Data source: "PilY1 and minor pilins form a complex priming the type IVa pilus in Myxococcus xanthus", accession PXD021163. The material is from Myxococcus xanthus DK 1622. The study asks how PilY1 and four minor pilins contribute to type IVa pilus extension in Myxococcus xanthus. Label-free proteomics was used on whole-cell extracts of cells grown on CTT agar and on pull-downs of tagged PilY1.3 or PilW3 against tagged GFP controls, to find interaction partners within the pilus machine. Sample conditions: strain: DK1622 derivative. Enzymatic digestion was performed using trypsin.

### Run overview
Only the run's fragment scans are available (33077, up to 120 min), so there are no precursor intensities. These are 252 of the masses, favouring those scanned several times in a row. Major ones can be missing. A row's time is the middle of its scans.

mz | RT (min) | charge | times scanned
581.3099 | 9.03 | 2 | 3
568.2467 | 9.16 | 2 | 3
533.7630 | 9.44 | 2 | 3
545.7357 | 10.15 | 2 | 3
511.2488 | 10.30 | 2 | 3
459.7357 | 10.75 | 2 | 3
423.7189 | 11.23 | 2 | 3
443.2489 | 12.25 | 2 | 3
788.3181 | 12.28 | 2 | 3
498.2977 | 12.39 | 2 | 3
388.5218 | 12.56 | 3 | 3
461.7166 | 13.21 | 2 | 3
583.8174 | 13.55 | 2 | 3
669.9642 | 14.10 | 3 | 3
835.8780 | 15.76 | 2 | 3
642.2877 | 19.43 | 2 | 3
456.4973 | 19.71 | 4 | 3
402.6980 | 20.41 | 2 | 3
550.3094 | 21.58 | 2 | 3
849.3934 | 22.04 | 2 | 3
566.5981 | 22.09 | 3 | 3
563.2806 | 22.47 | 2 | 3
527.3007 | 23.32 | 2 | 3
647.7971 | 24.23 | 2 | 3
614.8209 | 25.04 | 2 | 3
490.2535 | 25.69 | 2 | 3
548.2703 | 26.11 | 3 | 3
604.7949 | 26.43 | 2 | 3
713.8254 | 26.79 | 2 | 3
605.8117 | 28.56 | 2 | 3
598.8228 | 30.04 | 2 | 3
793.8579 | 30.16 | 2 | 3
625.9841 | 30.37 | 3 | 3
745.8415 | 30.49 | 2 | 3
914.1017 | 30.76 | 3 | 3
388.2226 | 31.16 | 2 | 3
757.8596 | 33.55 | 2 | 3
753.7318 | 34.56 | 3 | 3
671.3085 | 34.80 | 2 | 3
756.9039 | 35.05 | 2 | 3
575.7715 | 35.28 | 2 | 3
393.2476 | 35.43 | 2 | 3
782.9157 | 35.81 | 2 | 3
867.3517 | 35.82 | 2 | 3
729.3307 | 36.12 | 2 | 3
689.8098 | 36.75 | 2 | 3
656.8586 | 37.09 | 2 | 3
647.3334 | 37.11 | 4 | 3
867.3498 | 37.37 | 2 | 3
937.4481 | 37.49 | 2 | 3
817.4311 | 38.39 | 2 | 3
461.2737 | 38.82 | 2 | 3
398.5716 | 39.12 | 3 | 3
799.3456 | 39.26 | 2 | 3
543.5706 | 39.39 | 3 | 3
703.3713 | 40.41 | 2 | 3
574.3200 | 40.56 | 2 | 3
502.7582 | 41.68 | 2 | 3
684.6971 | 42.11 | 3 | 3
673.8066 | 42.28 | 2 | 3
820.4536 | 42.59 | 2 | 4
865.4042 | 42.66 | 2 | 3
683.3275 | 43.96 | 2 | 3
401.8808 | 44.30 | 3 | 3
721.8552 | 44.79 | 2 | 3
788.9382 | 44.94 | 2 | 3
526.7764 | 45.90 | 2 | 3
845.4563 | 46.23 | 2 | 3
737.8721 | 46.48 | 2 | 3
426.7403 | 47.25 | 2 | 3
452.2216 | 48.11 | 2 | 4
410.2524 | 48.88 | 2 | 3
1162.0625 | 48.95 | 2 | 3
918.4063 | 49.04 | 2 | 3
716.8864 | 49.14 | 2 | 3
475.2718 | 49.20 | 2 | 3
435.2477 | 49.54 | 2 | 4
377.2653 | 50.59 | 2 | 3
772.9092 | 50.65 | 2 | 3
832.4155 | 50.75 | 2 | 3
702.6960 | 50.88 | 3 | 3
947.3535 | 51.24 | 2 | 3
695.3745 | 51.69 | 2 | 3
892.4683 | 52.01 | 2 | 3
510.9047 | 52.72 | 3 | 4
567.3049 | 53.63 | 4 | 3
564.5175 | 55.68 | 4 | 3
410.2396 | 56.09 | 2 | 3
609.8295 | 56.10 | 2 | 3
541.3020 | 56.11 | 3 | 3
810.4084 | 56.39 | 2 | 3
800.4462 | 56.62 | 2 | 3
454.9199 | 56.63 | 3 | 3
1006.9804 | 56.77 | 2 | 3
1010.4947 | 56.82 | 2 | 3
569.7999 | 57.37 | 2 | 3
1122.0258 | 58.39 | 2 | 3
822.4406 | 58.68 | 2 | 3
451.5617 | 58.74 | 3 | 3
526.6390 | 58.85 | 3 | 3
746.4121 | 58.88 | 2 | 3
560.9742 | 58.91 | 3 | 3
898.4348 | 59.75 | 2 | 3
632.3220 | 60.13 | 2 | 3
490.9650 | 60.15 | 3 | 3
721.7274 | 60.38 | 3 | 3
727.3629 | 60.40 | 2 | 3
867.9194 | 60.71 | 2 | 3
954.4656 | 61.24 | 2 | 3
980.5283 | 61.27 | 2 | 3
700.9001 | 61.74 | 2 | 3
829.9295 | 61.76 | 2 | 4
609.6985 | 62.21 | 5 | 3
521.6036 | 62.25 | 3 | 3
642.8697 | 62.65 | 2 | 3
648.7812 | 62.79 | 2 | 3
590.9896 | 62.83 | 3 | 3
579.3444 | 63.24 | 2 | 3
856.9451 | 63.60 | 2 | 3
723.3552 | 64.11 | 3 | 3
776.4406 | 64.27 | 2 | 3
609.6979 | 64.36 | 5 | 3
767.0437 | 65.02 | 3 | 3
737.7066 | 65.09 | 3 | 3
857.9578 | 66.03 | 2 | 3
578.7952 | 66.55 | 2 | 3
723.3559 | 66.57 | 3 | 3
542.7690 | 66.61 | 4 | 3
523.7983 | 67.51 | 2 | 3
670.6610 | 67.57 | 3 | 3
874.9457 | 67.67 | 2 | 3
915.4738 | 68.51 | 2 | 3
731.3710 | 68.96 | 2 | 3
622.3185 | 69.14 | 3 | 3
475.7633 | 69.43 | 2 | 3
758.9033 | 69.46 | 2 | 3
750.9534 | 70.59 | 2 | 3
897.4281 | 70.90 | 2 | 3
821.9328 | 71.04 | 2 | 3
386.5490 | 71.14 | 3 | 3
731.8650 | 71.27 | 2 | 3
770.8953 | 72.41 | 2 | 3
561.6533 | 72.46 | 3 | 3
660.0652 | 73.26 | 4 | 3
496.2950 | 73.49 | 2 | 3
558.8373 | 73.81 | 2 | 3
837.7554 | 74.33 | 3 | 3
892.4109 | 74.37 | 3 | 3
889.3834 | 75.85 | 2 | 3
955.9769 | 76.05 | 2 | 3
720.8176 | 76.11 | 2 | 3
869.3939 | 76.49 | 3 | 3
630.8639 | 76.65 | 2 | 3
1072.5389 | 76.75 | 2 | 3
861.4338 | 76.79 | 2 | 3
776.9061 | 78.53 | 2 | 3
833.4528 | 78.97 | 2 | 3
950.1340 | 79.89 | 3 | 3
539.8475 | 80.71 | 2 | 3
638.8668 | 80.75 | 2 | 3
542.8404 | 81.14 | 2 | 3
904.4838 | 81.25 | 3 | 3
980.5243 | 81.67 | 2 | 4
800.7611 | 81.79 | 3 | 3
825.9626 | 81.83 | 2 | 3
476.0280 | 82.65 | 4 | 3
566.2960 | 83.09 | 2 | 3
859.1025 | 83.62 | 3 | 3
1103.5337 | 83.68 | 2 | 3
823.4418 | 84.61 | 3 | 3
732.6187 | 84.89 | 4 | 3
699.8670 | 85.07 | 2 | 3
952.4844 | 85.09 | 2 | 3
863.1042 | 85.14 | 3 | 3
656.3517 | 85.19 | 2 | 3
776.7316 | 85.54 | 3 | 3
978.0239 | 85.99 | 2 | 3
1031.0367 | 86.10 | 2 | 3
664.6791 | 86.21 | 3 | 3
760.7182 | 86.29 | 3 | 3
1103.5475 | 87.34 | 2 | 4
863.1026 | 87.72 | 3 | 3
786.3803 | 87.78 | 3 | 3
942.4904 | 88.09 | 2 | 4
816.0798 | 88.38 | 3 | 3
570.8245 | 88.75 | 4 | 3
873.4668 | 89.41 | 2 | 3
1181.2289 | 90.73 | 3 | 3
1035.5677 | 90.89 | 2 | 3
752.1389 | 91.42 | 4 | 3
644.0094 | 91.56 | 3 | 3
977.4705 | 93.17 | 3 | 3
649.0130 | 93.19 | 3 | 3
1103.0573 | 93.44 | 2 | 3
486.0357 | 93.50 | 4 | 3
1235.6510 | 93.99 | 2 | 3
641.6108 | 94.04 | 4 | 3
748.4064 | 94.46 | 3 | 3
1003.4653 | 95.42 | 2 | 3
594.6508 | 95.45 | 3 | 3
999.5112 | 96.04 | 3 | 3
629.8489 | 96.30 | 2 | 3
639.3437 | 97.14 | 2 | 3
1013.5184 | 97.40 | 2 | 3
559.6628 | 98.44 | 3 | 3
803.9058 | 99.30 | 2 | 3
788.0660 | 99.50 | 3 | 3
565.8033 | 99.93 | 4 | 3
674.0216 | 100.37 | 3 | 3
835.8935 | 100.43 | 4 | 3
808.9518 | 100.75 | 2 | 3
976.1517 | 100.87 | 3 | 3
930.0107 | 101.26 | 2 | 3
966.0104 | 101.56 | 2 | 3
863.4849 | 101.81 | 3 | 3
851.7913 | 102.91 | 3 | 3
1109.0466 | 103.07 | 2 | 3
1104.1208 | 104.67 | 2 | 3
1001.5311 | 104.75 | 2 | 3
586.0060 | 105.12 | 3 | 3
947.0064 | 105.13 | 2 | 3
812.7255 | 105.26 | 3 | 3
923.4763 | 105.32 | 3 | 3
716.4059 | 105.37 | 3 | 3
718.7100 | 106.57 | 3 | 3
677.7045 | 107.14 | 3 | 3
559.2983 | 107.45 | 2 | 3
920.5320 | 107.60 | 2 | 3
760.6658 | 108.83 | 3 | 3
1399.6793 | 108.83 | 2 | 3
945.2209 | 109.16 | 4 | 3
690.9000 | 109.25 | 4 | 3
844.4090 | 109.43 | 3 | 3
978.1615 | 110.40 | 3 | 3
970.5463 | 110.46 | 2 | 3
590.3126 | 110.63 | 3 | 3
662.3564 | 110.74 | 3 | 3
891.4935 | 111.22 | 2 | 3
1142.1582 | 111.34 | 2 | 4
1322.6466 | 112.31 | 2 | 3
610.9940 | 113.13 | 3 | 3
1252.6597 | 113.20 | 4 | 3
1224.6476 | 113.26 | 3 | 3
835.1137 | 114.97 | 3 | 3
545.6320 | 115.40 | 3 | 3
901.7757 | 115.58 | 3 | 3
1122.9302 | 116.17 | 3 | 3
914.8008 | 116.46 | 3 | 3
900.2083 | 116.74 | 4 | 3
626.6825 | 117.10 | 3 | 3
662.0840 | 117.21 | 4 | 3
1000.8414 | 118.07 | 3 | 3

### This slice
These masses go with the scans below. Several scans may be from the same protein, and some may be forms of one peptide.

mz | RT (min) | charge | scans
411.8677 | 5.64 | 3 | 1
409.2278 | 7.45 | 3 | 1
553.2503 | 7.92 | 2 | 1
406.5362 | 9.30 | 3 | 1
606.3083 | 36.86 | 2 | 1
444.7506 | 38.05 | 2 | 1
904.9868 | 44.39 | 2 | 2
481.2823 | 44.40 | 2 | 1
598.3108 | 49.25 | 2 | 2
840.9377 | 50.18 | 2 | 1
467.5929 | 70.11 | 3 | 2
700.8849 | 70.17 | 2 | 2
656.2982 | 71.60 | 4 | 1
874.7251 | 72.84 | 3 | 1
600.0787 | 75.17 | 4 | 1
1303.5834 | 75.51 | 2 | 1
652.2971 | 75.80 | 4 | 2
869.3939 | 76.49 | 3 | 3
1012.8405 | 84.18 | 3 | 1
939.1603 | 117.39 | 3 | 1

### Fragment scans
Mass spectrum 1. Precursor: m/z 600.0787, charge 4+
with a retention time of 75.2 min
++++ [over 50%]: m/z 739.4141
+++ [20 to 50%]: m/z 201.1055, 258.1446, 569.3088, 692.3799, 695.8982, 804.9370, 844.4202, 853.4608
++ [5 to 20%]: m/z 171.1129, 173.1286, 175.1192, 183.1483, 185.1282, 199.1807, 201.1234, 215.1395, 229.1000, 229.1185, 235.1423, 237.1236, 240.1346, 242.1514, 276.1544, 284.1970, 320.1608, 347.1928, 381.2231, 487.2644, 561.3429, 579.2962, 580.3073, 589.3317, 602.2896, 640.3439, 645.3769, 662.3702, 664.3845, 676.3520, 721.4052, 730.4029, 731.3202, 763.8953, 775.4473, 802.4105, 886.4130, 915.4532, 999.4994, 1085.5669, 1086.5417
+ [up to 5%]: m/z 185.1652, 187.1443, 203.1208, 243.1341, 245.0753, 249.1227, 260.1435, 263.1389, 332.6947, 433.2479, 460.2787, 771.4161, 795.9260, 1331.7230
Interpreted peaks:
171.11 internal-GL
185.13 internal-LA
187.14 internal-LT-CO
201.11 internal-PM-CO
215.14 internal-LT
229.10 internal-PM
235.14 internal-VY-CO
258.14 y2-H2O
260.14 b2
263.14 internal-VY
276.15 y2
320.16 internal-VYG
347.19 y3
433.25 internal-VYGL
460.28 y4
569.31 y16^3
579.30 b5
645.38 y12^2
662.37 y6
664.38 a6
692.38 b6
695.90 y13^2
730.40 y14-H2O^2
739.41 y14^2
771.42 b7-H2O
775.45 y7
795.93 y15-H2O^2
804.94 y15^2
853.46 y16^2
Peptide call: MKVYGLPMSTATRSVLTTLAEK (confidence 0.99)

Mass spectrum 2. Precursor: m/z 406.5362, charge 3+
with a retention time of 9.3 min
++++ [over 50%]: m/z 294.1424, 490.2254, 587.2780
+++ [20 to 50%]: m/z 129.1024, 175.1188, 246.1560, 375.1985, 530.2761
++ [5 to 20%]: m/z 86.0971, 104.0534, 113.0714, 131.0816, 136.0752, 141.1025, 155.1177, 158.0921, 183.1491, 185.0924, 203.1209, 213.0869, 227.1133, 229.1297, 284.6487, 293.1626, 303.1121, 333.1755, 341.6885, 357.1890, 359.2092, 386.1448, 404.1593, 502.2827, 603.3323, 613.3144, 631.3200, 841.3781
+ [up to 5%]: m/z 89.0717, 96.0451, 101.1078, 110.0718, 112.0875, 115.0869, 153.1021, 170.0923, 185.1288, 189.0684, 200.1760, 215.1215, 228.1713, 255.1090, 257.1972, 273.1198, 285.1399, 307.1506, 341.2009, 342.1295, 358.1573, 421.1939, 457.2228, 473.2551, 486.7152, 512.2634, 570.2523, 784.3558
Interpreted peaks:
101.11 a1
104.05 Imm-M
112.09 Imm-R-NH3
158.09 y1-NH3
175.12 y1
185.09 internal-PD-CO
189.07 internal-MG
200.18 a2
213.09 internal-PD
228.17 b2
229.13 y2-NH3
246.16 y2
273.12 internal-GGGT
285.14 y5-H2O^2
294.14 y5^2
303.11 internal-MGGG
341.20 b3-H2O
342.13 internal-PDE
357.19 y3-H2O
359.21 b3
375.20 y3
421.19 y9-H2O^2
473.26 b5
486.72 y10-H2O^2
490.23 y4
502.28 a6
512.26 b6-H2O
530.28 b6
570.25 y5-NH3
587.28 y5
603.33 a7
613.31 b7-H2O
631.32 b7
784.36 y8-H2O
841.38 y9-H2O
Peptide call: KVMGGGTPDEAR (confidence 0.99)

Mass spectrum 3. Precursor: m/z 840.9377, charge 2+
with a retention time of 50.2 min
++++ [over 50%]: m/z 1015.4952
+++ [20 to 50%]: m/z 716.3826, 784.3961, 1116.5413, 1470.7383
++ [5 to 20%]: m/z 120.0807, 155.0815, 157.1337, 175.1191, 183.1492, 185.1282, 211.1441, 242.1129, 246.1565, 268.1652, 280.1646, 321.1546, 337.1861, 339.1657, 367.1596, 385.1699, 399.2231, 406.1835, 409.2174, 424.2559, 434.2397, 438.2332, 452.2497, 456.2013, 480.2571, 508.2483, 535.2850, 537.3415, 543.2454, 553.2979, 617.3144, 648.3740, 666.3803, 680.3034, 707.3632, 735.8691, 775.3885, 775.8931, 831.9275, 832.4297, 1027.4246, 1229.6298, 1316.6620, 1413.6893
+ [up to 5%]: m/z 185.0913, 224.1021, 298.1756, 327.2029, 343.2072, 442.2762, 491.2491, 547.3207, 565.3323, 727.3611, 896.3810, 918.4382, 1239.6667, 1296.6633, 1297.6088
Interpreted peaks:
155.08 internal-PG
175.12 y1
183.15 a2
185.09 internal-PS
211.14 b2
224.10 internal-GPS-H2O
242.11 internal-GPS
246.16 y2
268.17 b3
280.16 internal-PSL-H2O
298.18 internal-PSL
339.17 internal-PGPS
399.22 internal-PSLT
409.22 y3
424.26 a5
434.24 b5-H2O
452.25 b5
480.26 y4
508.25 y9^2
537.34 a6
547.32 b6-H2O
553.30 internal-PGPSLT
565.33 b6
617.31 y5
648.37 b7-H2O
666.38 b7
707.36 y13^2
716.38 y6
727.36 y14-NH3^2
735.87 y14^2
775.39 y15-H2O^2
775.89 y15-NH3^2
784.40 y15^2
831.93 precursor-H2O^2
832.43 precursor-NH3^2
918.44 y8
1015.50 y9
1116.54 y10
1229.63 y11
1316.66 y12
1413.69 y13
1470.74 y14
Peptide call: LPGPSLTPSDVHAYAR (confidence 0.99)

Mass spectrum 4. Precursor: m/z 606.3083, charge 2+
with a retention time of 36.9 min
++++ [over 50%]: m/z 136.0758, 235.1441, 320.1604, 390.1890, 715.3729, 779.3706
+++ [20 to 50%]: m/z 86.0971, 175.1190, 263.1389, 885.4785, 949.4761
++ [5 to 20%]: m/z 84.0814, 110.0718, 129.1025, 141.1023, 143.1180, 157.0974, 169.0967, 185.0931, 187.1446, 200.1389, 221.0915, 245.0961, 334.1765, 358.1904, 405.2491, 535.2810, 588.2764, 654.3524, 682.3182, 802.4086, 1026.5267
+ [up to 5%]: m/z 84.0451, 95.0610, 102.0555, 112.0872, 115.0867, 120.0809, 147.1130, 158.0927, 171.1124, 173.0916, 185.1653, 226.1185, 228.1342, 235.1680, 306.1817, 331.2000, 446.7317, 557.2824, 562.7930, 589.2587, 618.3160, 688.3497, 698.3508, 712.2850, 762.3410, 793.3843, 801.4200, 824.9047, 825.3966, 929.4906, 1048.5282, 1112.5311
Interpreted peaks:
86.10 Imm-L/I
112.09 Imm-R-NH3
136.08 Imm-Y
143.12 internal-GL-CO
158.09 y1-NH3
171.11 internal-GL
173.09 internal-TA
175.12 y1
221.09 internal-YG
235.14 a2
245.10 internal-PM(+15.99)
263.14 b2
320.16 b3
334.18 internal-YGL
358.19 y7-CH4SO^2
390.19 y7^2
446.73 y8^2
535.28 y5
618.32 y6-CH4SO
682.32 y6
715.37 y7-CH4SO
762.34 y7-NH3
779.37 y7
885.48 y9-CH4SO
949.48 y9
1112.53 y10
Peptide call: VYGLPM(+15.99)STATR (confidence 0.99)

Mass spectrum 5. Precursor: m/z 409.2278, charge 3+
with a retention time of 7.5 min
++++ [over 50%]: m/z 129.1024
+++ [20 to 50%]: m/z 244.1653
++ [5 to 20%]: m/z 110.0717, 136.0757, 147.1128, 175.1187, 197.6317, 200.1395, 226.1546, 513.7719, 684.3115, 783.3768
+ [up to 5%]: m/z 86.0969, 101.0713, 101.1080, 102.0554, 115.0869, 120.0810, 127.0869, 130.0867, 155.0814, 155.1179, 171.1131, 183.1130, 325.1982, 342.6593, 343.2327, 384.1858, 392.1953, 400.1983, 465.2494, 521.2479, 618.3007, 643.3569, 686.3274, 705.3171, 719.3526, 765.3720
Interpreted peaks:
101.07 Imm-Q
101.11 Imm-K
110.07 Imm-H
129.10 y1-H2O
130.09 y1-NH3
136.08 Imm-Y
147.11 y1
183.11 b2-NH3
200.14 b2
226.15 y2-H2O
244.17 y2
343.23 y3
384.19 internal-PGTQ
400.20 internal-HYV
465.25 y8^2
513.77 y9^2
521.25 internal-PGTQH
643.36 y5
684.31 internal-PGTQHY
Peptide call: AKPGTQHYVPK (confidence 0.99)

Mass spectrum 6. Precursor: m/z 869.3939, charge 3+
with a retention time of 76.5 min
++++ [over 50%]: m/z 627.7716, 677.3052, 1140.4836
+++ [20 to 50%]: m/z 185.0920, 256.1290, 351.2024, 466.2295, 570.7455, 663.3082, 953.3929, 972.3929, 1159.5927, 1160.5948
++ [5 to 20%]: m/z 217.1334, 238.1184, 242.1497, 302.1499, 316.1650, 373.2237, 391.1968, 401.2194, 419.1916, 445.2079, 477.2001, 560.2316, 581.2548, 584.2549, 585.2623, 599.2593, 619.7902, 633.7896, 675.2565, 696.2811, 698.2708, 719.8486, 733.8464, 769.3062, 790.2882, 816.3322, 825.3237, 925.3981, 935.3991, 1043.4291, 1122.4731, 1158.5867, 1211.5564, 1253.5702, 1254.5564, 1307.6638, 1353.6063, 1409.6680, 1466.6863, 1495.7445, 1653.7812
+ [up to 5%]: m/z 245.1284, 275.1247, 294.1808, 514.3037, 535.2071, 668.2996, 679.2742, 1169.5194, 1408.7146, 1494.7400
Interpreted peaks:
185.09 b2
217.13 internal-PF-CO
238.12 b3-H2O
245.13 internal-PF
256.13 b3
275.12 internal-HH
294.18 y2
302.15 internal-PFG
316.17 internal-PAF
351.20 y3
391.20 a4
401.22 internal-PFGV
419.19 b4
445.21 internal-PAFE
466.23 y4
477.20 b8^2
514.30 internal-PFGVI
535.21 internal-MEHH
560.23 internal-PAFED
570.75 y10^2
581.25 y5
599.26 b10^2
627.77 b11^2
668.30 b12-H2O^2
675.26 internal-PAFEDD
677.31 b12^2
679.27 b6
696.28 y6
733.85 b13^2
816.33 b7
825.32 y7
925.40 a8
953.39 b8
972.39 y8
1043.43 y9
1122.47 y10-H2O
1140.48 y10
1253.57 y11
1353.61 b12
1409.67 y13
1466.69 b13
1653.78 y15
Peptide call: SPAYMEHHPFGVIPAFEDDDGFK (confidence 0.99)

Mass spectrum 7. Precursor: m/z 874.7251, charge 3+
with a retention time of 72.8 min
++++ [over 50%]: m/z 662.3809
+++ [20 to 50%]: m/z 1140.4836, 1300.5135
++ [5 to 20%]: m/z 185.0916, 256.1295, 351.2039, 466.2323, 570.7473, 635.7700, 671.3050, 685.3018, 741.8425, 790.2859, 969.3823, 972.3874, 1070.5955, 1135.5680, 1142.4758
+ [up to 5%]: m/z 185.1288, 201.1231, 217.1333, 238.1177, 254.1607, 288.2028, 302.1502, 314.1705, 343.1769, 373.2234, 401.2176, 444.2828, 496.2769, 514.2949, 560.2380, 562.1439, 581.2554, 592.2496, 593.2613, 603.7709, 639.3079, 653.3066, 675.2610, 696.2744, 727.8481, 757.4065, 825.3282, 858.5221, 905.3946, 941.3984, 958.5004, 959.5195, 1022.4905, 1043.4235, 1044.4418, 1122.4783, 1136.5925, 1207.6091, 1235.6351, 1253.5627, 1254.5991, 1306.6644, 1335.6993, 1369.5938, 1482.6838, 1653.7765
Compared with scan 6, this peptide measures about 15.99 Da heavier. The peaks in common include that scan's y6, y7, y8, y9, y10, y10^2, y11 and y15. Moved by the same mass, divided by the ion's charge: that scan's b8 to 969.38, b11^2 to 635.77, b12 to 1369.59, b12^2 to 685.30, b13 to 1482.68.
Interpreted peaks:
185.09 b2
238.12 b3-H2O
256.13 b3
302.15 internal-PFG
351.20 y3
401.22 internal-PFGV
466.23 y4
560.24 internal-PAFED
570.75 y10^2
581.26 y5
635.77 b11^2
675.26 internal-PAFEDD
685.30 b12^2
696.27 y6
741.84 b13^2
825.33 y7
905.39 b8-CH4SO
969.38 b8
972.39 y8
1043.42 y9
1122.48 y10-H2O
1140.48 y10
1253.56 y11
1369.59 b12
1482.68 b13
1653.78 y15
Peptide call: SPAYM(+15.99)EHHPFGVIPAFEDDDGFK (confidence 0.99)

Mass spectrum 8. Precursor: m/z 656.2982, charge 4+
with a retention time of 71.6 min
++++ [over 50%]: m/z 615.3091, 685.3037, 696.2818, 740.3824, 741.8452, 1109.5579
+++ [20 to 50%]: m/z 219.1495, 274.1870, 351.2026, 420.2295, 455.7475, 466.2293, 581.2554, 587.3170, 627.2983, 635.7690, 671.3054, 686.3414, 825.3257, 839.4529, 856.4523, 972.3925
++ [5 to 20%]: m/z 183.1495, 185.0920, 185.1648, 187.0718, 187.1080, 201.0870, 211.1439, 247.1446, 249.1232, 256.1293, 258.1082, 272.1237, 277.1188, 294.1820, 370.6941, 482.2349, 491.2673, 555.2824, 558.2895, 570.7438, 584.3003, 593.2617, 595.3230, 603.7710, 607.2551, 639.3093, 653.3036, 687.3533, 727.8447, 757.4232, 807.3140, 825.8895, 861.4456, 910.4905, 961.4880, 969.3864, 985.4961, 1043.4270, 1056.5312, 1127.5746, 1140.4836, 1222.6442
The same neutral mass as scan 7, in a different charge state. Recurring here: that scan's y4, y5, y6, y7, y8, y9, y10 and y10^2.
Interpreted peaks:
183.15 internal-IP-CO
185.09 b2
211.14 internal-IP
249.12 internal-FE-CO
256.13 b3
277.12 internal-FE
294.18 y2
351.20 y3
466.23 y4
570.74 y10^2
581.26 y5
607.26 b10^2
635.77 b11^2
685.30 b12^2
696.28 y6
741.85 b13^2
807.31 y7-H2O
825.33 y7
825.89 b15^2
969.39 b8
972.39 y8
1043.43 y9
1140.48 y10
Peptide call: SPAYM(+15.99)EHHPFGVIPAFEDDDGFK (confidence 0.99)

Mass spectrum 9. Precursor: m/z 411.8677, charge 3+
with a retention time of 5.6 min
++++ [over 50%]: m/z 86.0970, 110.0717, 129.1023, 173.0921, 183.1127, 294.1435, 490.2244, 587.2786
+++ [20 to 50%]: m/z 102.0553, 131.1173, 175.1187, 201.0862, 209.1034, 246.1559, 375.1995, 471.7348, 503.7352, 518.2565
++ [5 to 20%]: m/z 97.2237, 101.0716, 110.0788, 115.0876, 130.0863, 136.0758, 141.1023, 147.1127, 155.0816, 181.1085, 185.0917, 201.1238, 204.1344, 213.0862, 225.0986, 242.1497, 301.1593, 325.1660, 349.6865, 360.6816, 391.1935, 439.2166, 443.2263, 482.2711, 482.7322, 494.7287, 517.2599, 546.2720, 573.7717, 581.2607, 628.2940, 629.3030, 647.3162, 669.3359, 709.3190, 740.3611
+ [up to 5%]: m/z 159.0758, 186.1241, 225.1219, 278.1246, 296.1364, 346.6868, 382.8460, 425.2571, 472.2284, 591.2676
Compared with scan 2, the neutral mass is about 15.99 Da heavier. Shared peaks include scan 2's y1, y2, y4, y5 and y5^2. Moved by the same mass: scan 2's b3 to 375.20, b6 to 546.27, b7 to 647.32.
Interpreted peaks:
102.06 Imm-E
175.12 y1
246.16 y2
294.14 y5^2
375.20 b3
472.23 b5-NH3
482.27 b6-CH4SO
490.22 y4
494.73 b10^2
546.27 b6
587.28 y5
629.30 b7-H2O
647.32 b7
Peptide call: KVM(+15.99)GGGTPDEAR (confidence 0.99)

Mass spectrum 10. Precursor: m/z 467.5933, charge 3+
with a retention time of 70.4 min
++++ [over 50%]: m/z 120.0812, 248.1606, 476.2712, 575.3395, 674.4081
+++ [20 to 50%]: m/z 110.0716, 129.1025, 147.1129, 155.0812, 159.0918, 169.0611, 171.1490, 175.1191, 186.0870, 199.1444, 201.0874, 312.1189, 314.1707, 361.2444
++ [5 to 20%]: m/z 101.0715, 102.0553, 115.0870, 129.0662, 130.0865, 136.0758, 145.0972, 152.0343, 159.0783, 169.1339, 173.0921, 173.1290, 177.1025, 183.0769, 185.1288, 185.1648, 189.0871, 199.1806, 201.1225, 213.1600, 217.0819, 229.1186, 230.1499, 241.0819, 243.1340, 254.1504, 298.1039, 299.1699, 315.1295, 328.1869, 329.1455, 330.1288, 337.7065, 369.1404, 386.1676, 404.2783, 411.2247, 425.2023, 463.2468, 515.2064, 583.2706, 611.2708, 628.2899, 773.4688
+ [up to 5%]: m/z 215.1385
Interpreted peaks:
101.07 Imm-Q
102.06 Imm-E
129.10 y1-H2O
130.09 y1-NH3
147.11 y1
169.06 b2-NH3
171.15 internal-VV-CO
173.09 internal-EA-CO
183.08 internal-EA-H2O
185.16 internal-LV-CO
186.09 b2
199.14 internal-VV
201.09 internal-EA
201.12 internal-DL-CO
213.16 internal-LV
215.14 internal-LT
229.12 internal-DL
230.15 y2-H2O
243.13 internal-EL
248.16 y2
298.10 b3-NH3
312.12 internal-EAE-H2O
314.17 internal-AEL
315.13 b3
328.19 internal-VDL
329.15 internal-QEA
330.13 internal-EAE
337.71 y6^2
361.24 y3
369.14 b4-NH3
386.17 b4
476.27 y4
515.21 b5
575.34 y5
611.27 b6-NH3
628.29 b6
674.41 y6
773.47 y7
Peptide call: GQEAELVVVDLTK (confidence 0.99)

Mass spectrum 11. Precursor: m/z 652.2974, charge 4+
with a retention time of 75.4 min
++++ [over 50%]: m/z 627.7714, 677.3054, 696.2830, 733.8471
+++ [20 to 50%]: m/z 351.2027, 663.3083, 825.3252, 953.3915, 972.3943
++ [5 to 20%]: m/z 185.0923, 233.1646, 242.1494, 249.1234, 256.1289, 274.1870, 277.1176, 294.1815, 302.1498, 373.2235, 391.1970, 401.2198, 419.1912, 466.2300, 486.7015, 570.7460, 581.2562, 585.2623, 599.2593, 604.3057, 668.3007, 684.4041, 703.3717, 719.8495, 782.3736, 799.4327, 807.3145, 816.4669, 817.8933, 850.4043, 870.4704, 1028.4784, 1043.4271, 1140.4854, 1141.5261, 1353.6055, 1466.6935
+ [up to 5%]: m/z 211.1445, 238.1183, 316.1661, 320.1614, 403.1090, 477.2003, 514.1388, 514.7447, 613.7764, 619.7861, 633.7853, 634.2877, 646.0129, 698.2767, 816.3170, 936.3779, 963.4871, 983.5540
Same neutral mass as scan 6, at another charge. Shared peaks include that scan's y4, y5, y6, y7, y8, y9, y10 and y10^2.
Interpreted peaks:
185.09 b2
211.14 internal-IP
238.12 b3-H2O
249.12 internal-FE-CO
256.13 b3
277.12 internal-FE
294.18 y2
302.15 internal-PFG
316.17 internal-PAF
351.20 y3
391.20 a4
401.22 internal-PFGV
403.11 internal-DDDG
419.19 b4
466.23 y4
477.20 b8^2
486.70 y8^2
570.75 y10^2
581.26 y5
599.26 b10^2
627.77 b11^2
668.30 b12-H2O^2
677.31 b12^2
696.28 y6
733.85 b13^2
782.37 b14^2
807.31 y7-H2O
817.89 b15^2
825.33 y7
953.39 b8
972.39 y8
1043.43 y9
1140.49 y10
1353.61 b12
1466.69 b13
Peptide call: SPAYMEHHPFGVIPAFEDDDGFK (confidence 0.99)

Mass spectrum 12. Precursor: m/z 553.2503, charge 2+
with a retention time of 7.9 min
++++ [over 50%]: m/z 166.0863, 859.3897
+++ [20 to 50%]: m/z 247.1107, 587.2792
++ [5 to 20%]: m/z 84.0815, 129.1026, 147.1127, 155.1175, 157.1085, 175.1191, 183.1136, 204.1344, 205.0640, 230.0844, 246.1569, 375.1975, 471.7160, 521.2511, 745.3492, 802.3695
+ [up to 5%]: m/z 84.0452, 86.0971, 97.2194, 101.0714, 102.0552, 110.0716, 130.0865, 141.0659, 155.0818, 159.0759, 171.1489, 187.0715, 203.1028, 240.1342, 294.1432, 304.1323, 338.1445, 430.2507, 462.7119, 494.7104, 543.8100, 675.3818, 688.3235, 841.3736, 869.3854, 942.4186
Compared with scan 9, the neutral mass is about 128.10 Da lighter. Shared peaks include scan 9's y1, y2, y5 and y5^2. Moved by the same mass: that scan's b3 to 247.11 (b2 here).
Interpreted peaks:
84.05 Imm-E-H2O
102.06 Imm-E
141.07 internal-GT-H2O
157.11 y1-H2O
159.08 internal-GT
175.12 y1
183.11 b2-CH4SO
205.06 internal-M(+15.99)G
240.13 b3-CH4SO
246.16 y2
247.11 b2
294.14 y5^2
304.13 b3
375.20 y3
494.71 y10-H2O^2
521.25 precursor-CH4SO^2
587.28 y5
688.32 y6
745.35 y7
802.37 y8
841.37 y9-H2O
859.39 y9
Peptide call: VM(+15.99)GGGTPDEAR (confidence 0.99)

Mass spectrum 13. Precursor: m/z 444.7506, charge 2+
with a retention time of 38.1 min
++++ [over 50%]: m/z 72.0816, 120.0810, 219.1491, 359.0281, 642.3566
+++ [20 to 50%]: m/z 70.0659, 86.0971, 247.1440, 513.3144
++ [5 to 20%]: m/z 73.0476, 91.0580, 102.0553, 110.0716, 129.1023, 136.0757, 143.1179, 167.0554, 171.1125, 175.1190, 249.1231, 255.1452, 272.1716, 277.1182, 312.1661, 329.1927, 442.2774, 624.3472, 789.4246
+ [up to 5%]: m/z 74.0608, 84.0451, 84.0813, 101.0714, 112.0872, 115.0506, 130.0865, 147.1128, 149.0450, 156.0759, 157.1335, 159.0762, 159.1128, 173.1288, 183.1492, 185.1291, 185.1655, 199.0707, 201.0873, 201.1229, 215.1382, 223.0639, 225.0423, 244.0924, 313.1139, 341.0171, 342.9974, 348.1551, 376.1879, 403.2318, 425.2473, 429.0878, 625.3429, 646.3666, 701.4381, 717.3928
Interpreted peaks:
70.07 Imm-P
72.08 Imm-V
84.05 Imm-E-H2O
86.10 Imm-L/I
102.06 Imm-E
112.09 Imm-R-NH3
120.08 Imm-F
143.12 internal-LG-CO
157.13 internal-AL-CO
171.11 internal-LG
175.12 y1
185.13 internal-AL
201.09 internal-EA
219.15 a2
247.14 b2
249.12 internal-FE-CO
255.15 y2-NH3
272.17 y2
277.12 internal-FE
312.17 y3-NH3
329.19 y3
348.16 internal-FEA
376.19 b3
425.25 y4-NH3
442.28 y4
513.31 y5
624.35 y6-H2O
642.36 y6
789.42 y7
Peptide call: VFEALGPR (confidence 0.99)

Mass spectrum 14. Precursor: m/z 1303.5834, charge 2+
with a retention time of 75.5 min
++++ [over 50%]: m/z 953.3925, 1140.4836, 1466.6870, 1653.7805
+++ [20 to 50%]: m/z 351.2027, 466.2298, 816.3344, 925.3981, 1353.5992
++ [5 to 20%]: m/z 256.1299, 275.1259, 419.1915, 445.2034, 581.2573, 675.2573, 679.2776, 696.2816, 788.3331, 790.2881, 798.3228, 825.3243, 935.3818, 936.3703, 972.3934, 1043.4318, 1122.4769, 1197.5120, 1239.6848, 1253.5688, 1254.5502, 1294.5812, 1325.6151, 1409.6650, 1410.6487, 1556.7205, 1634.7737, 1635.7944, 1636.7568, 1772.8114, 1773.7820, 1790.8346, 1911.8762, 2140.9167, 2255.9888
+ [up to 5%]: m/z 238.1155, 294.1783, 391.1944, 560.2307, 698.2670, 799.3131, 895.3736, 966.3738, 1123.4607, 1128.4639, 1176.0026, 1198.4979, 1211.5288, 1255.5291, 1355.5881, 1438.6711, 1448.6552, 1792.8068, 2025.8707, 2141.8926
Same neutral mass as scan 6, at another charge. Shared peaks include that scan's y6, y7, y8, y9, y10, y11, y13 and y15.
Interpreted peaks:
238.12 b3-H2O
256.13 b3
275.13 internal-HH
294.18 y2
351.20 y3
391.19 a4
419.19 b4
466.23 y4
560.23 internal-PAFED
581.26 y5
675.26 internal-PAFEDD
679.28 b6
696.28 y6
788.33 a7
798.32 b7-H2O
816.33 b7
825.32 y7
925.40 a8
935.38 b8-H2O
953.39 b8
972.39 y8
1043.43 y9
1122.48 y10-H2O
1123.46 y10-NH3
1140.48 y10
1197.51 b10
1253.57 y11
1294.58 precursor-H2O^2
1325.62 a12
1353.60 b12
1409.67 y13
1466.69 b13
1556.72 y14
1634.77 b15
1636.76 y15-NH3
1653.78 y15
1772.81 y16-H2O
1790.83 y16
2255.99 b20
Peptide call: SPAYMEHHPFGVIPAFEDDDGFK (confidence 0.99)

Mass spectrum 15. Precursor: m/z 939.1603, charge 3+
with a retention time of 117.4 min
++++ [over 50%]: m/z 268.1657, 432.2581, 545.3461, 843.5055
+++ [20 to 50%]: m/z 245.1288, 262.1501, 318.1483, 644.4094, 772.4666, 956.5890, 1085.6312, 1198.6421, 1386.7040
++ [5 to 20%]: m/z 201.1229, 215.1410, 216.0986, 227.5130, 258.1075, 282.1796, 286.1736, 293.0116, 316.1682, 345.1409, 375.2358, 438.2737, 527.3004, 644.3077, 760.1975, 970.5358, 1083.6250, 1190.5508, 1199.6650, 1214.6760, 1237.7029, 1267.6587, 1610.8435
Interpreted peaks:
201.12 internal-TV
215.14 internal-LT
216.10 internal-SQ
258.11 internal-QE
262.15 y2
268.17 b3-H2O
286.17 b3
345.14 internal-SQE
375.24 y3
432.26 y4
438.27 b5-H2O
527.30 internal-LHYL
545.35 y5
644.41 y6
772.47 y7
843.51 y8
956.59 y9
970.54 b9
1083.63 b10
1085.63 y10
1198.64 b11
1214.68 y11
1386.70 b13
Peptide call: ALTVATLHYLDGMSQEEIAQVLGLSR (confidence 0.99)

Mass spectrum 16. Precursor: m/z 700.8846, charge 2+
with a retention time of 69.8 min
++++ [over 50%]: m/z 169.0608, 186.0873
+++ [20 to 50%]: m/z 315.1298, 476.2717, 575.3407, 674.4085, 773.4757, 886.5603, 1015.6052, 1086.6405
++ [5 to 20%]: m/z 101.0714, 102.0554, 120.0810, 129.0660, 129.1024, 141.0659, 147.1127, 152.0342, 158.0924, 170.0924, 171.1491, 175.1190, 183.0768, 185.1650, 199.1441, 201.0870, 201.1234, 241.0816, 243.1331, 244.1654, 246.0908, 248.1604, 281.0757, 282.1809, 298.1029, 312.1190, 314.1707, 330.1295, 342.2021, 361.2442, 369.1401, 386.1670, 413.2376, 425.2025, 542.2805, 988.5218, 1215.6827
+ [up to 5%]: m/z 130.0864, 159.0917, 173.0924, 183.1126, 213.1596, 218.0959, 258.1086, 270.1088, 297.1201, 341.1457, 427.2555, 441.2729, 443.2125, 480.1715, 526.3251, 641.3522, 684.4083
Same neutral mass as scan 10, at another charge. Recurring here: that scan's b4, y1, y2, y3, y4, y5, y6 and y7.
Interpreted peaks:
101.07 Imm-Q
102.06 Imm-E
129.10 y1-H2O
130.09 y1-NH3
147.11 y1
158.09 a2
169.06 b2-NH3
171.15 internal-VV-CO
173.09 internal-EA-CO
183.08 internal-EA-H2O
185.17 internal-LV-CO
186.09 b2
199.14 internal-VV
201.09 internal-EA
213.16 internal-LV
243.13 internal-EL
248.16 y2
258.11 internal-QE
297.12 b3-H2O
298.10 b3-NH3
312.12 internal-EAE-H2O
314.17 internal-AEL
315.13 b3
330.13 internal-EAE
342.20 internal-ELV
361.24 y3
369.14 b4-NH3
386.17 b4
413.24 internal-AELV
427.26 internal-VVDL
441.27 internal-ELVV
443.21 internal-EAEL
476.27 y4
575.34 y5
674.41 y6
773.48 y7
886.56 y8
1015.61 y9
1086.64 y10
1215.68 y11
Peptide call: GQEAELVVVDLTK (confidence 0.99)

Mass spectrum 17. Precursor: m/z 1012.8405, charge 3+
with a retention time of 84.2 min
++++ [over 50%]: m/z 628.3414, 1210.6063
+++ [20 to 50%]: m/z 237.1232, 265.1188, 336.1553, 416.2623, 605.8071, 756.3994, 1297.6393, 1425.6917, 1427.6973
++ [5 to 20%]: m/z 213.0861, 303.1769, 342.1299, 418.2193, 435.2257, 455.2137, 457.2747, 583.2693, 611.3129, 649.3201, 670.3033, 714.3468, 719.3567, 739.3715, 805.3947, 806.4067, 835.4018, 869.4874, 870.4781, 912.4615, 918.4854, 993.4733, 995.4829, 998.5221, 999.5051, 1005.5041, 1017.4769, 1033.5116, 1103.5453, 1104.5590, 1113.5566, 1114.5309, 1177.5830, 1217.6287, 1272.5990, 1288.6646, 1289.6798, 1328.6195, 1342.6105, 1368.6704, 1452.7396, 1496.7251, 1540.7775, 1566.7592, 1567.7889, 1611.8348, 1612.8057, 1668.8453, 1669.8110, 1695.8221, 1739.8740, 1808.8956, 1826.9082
Interpreted peaks:
213.09 internal-PD
237.12 a2
265.12 b2
303.18 y2
336.16 b3
342.13 internal-PDE
416.26 y3
435.23 b4
455.21 internal-PDEL
583.27 internal-PDELQ
605.81 y10^2
611.31 y5-NH3
628.34 y5
649.32 y11^2
714.35 b13^2
739.37 y6-NH3
756.40 y6
806.41 b15^2
869.49 y7
912.46 y17^2
998.52 y8
1017.48 b9
1113.56 y9
1114.53 b10
1210.61 y10
1297.64 y11
1328.62 b12
1368.67 y12
1425.69 y13
1427.70 b13
1496.73 y14
1540.78 b14
1611.83 b15
1668.85 b16
1739.87 b17
1808.90 b18-H2O
1826.91 b18
Peptide call: TYAVTWGTHPVDVLAGASPDELQPDLQR (confidence 0.99)

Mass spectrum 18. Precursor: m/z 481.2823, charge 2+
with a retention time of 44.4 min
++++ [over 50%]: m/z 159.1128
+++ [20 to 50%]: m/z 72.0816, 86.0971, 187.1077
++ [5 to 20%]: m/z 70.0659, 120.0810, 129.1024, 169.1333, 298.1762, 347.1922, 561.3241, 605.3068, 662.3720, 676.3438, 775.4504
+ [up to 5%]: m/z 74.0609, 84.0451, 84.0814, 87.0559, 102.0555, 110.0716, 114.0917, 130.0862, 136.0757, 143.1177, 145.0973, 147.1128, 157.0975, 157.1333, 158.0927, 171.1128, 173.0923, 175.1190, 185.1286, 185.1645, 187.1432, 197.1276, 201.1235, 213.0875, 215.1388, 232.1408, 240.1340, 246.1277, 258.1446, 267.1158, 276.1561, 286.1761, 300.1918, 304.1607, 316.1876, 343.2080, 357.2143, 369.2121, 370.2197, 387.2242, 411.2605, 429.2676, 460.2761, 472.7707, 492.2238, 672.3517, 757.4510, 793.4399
Compared with scan 1, this peptide measures about 1435.74 Da lighter. Recurring here: scan 1's y2, y3, y4, y6 and y7.
Interpreted peaks:
72.08 Imm-V
74.06 Imm-T
84.05 Imm-E-H2O
84.08 Imm-K-NH3
86.10 Imm-L/I
102.06 Imm-E
129.10 y1-H2O
130.09 y1-NH3
147.11 y1
157.13 internal-LA-CO
159.11 a2
185.13 internal-LA
187.11 b2
187.14 internal-LT-CO
197.13 internal-LT-H2O
215.14 internal-LT
258.14 y2-H2O
276.16 y2
286.18 internal-TLA
298.18 internal-LTT-H2O
300.19 b3
316.19 internal-LTT
347.19 y3
387.22 internal-TTLA
429.27 internal-LTTL
460.28 y4
472.77 precursor-NH3^2
561.32 y5
662.37 y6
757.45 y7-H2O
775.45 y7
Peptide call: SVLTTLAEK (confidence 0.99)

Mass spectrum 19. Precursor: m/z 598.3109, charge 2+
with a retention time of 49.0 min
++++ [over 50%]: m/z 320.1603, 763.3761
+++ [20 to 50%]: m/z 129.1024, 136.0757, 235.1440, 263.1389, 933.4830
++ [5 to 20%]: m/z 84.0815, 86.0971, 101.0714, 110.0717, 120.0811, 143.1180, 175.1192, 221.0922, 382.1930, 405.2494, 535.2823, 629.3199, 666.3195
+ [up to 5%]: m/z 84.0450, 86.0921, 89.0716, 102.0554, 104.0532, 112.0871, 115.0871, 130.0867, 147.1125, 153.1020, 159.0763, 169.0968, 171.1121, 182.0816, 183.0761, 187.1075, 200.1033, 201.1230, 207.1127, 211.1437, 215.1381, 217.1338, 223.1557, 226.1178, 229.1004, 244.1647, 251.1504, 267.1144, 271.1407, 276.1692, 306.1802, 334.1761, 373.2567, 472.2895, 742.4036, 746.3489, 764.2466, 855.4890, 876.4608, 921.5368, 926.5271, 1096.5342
Compared with scan 4, the neutral mass is about 15.99 Da lighter. Shared peaks include that scan's b2, b3, y1 and y5. Moved by the same mass, divided by the ion's charge: that scan's y6 to 666.32, y7 to 763.38, y7^2 to 382.19, y9 to 933.48, y10 to 1096.53.
Interpreted peaks:
86.10 Imm-L/I
104.05 Imm-M
112.09 Imm-R-NH3
136.08 Imm-Y
143.12 internal-GL-CO
171.11 internal-GL
175.12 y1
211.14 internal-LP
221.09 internal-YG
229.10 internal-PM
235.14 a2
263.14 b2
276.17 y2
320.16 b3
334.18 internal-YGL
382.19 y7^2
535.28 y5
666.32 y6
746.35 y7-NH3
763.38 y7
876.46 y8
933.48 y9
1096.53 y10
Peptide call: VYGLPMSTATR (confidence 0.99)

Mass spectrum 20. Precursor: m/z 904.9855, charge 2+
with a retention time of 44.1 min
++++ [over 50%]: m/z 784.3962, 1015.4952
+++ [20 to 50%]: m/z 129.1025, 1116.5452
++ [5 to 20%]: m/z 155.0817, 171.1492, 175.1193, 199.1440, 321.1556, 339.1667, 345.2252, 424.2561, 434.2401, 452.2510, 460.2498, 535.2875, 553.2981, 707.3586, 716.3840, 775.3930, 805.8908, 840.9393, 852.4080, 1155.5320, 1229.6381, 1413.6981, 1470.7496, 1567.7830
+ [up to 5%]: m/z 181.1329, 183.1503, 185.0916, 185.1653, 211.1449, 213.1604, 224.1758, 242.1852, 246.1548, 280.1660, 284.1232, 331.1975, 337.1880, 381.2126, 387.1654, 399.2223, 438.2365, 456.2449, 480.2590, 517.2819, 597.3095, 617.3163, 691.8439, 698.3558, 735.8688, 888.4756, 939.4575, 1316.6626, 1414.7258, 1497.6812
Compared with scan 3, the neutral mass is about 128.10 Da heavier. Recurring here: that scan's y10, y11, y12, y13, y13^2, y14, y14^2 and y15^2.
Interpreted peaks:
155.08 internal-PG
175.12 y1
183.15 internal-LP-CO
185.09 internal-PS
211.14 internal-LP
224.18 b2-H2O
242.19 b2
246.15 y2
339.17 internal-PGPS
399.22 internal-PSLT
452.25 internal-PGPSL
480.26 y4
553.30 internal-PGPSLT
617.32 y5
698.36 y13-H2O^2
707.36 y13^2
716.38 y6
735.87 y14^2
775.39 y15-H2O^2
784.40 y15^2
840.94 y16^2
1015.50 y9
1116.55 y10
1229.64 y11
1316.66 y12
1413.70 y13
1470.75 y14
1567.78 y15
Peptide call: KLPGPSLTPSDVHAYAR (confidence 0.99)

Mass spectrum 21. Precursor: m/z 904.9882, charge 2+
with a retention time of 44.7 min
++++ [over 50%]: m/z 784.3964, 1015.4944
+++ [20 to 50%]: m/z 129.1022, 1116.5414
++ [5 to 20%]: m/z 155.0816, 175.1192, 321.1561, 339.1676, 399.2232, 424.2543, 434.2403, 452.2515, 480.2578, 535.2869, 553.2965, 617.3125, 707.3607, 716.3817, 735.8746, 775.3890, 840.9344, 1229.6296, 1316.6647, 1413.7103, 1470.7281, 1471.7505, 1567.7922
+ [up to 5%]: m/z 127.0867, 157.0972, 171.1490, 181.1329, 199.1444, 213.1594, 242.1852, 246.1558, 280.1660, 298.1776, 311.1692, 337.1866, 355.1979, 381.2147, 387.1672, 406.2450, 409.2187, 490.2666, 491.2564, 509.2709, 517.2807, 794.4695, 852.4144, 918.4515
The same precursor as scan 20. Shared peaks include that scan's y12, y13, y13^2, y14, y14^2, y15, y15^2 and y16^2.
Interpreted peaks:
127.09 internal-PG-CO
155.08 internal-PG
175.12 y1
242.19 b2
246.16 y2
280.17 internal-PSL-H2O
298.18 internal-PSL
339.17 internal-PGPS
355.20 internal-GPSL
399.22 internal-PSLT
409.22 y3
452.25 internal-PGPSL
480.26 y4
553.30 internal-PGPSLT
617.31 y5
707.36 y13^2
716.38 y6
735.87 y14^2
775.39 y15-H2O^2
784.40 y15^2
794.47 b8
840.93 y16^2
918.45 y8
1015.49 y9
1116.54 y10
1229.63 y11
1316.66 y12
1413.71 y13
1470.73 y14
1567.79 y15
Peptide call: KLPGPSLTPSDVHAYAR (confidence 0.99)

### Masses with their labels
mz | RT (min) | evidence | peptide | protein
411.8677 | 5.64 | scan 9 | KVM(+15.99)GGGTPDEAR | glutathione transferase (Q1DCD9)
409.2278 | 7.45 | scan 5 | AKPGTQHYVPK | Deoxynucleoside kinase family protein (Q1DAP0)
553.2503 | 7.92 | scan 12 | VM(+15.99)GGGTPDEAR | glutathione transferase (Q1DCD9)
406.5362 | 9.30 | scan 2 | KVMGGGTPDEAR | glutathione transferase (Q1DCD9)
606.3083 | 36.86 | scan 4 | VYGLPM(+15.99)STATR | glutathione transferase (Q1DCD9)
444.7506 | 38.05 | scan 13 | VFEALGPR | Deoxynucleoside kinase family protein (Q1DAP0)
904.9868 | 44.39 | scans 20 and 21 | KLPGPSLTPSDVHAYAR | glutathione transferase (Q1DCD9)
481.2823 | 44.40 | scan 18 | SVLTTLAEK | glutathione transferase (Q1DCD9)
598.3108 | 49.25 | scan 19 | VYGLPMSTATR | glutathione transferase (Q1DCD9)
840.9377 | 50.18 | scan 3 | LPGPSLTPSDVHAYAR | glutathione transferase (Q1DCD9)
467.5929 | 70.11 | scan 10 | GQEAELVVVDLTK | glutathione transferase (Q1DCD9)
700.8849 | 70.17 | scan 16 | GQEAELVVVDLTK | glutathione transferase (Q1DCD9)
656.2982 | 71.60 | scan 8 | SPAYM(+15.99)EHHPFGVIPAFEDDDGFK | glutathione transferase (Q1DCD9)
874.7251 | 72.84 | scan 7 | SPAYM(+15.99)EHHPFGVIPAFEDDDGFK | glutathione transferase (Q1DCD9)
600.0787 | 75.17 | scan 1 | MKVYGLPMSTATRSVLTTLAEK | glutathione transferase (Q1DCD9)
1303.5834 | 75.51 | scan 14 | SPAYMEHHPFGVIPAFEDDDGFK | glutathione transferase (Q1DCD9)
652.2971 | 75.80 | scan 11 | SPAYMEHHPFGVIPAFEDDDGFK | glutathione transferase (Q1DCD9)
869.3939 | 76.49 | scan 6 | SPAYMEHHPFGVIPAFEDDDGFK | glutathione transferase (Q1DCD9)
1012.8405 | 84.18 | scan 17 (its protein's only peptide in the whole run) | TYAVTWGTHPVDVLAGASPDELQPDLQR | phosphoglycolate phosphatase (Q1CZC6) (rests on one peptide)
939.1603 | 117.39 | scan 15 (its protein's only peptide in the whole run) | ALTVATLHYLDGMSQEEIAQVLGLSR | RNA polymerase sigma-70 factor, ECF subfamily (Q1CW96) (rests on one peptide)

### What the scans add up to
- Scans 1, 2, 3, 4, 6, 7, 8, 9, 10, 11, 12, 14, 16, 18, 19, 20 and 21: 9 peptides of glutathione transferase (MXAN_1427, Q1DCD9). These scans cover residues 1-35, 40-62, 76-92 and 119-130 of its 208 residues.
- Scans 5 and 13: 2 peptides of Deoxynucleoside kinase family protein (MXAN_2054, Q1DAP0). These scans cover residues 109-116 and 199-209 of its 214 residues.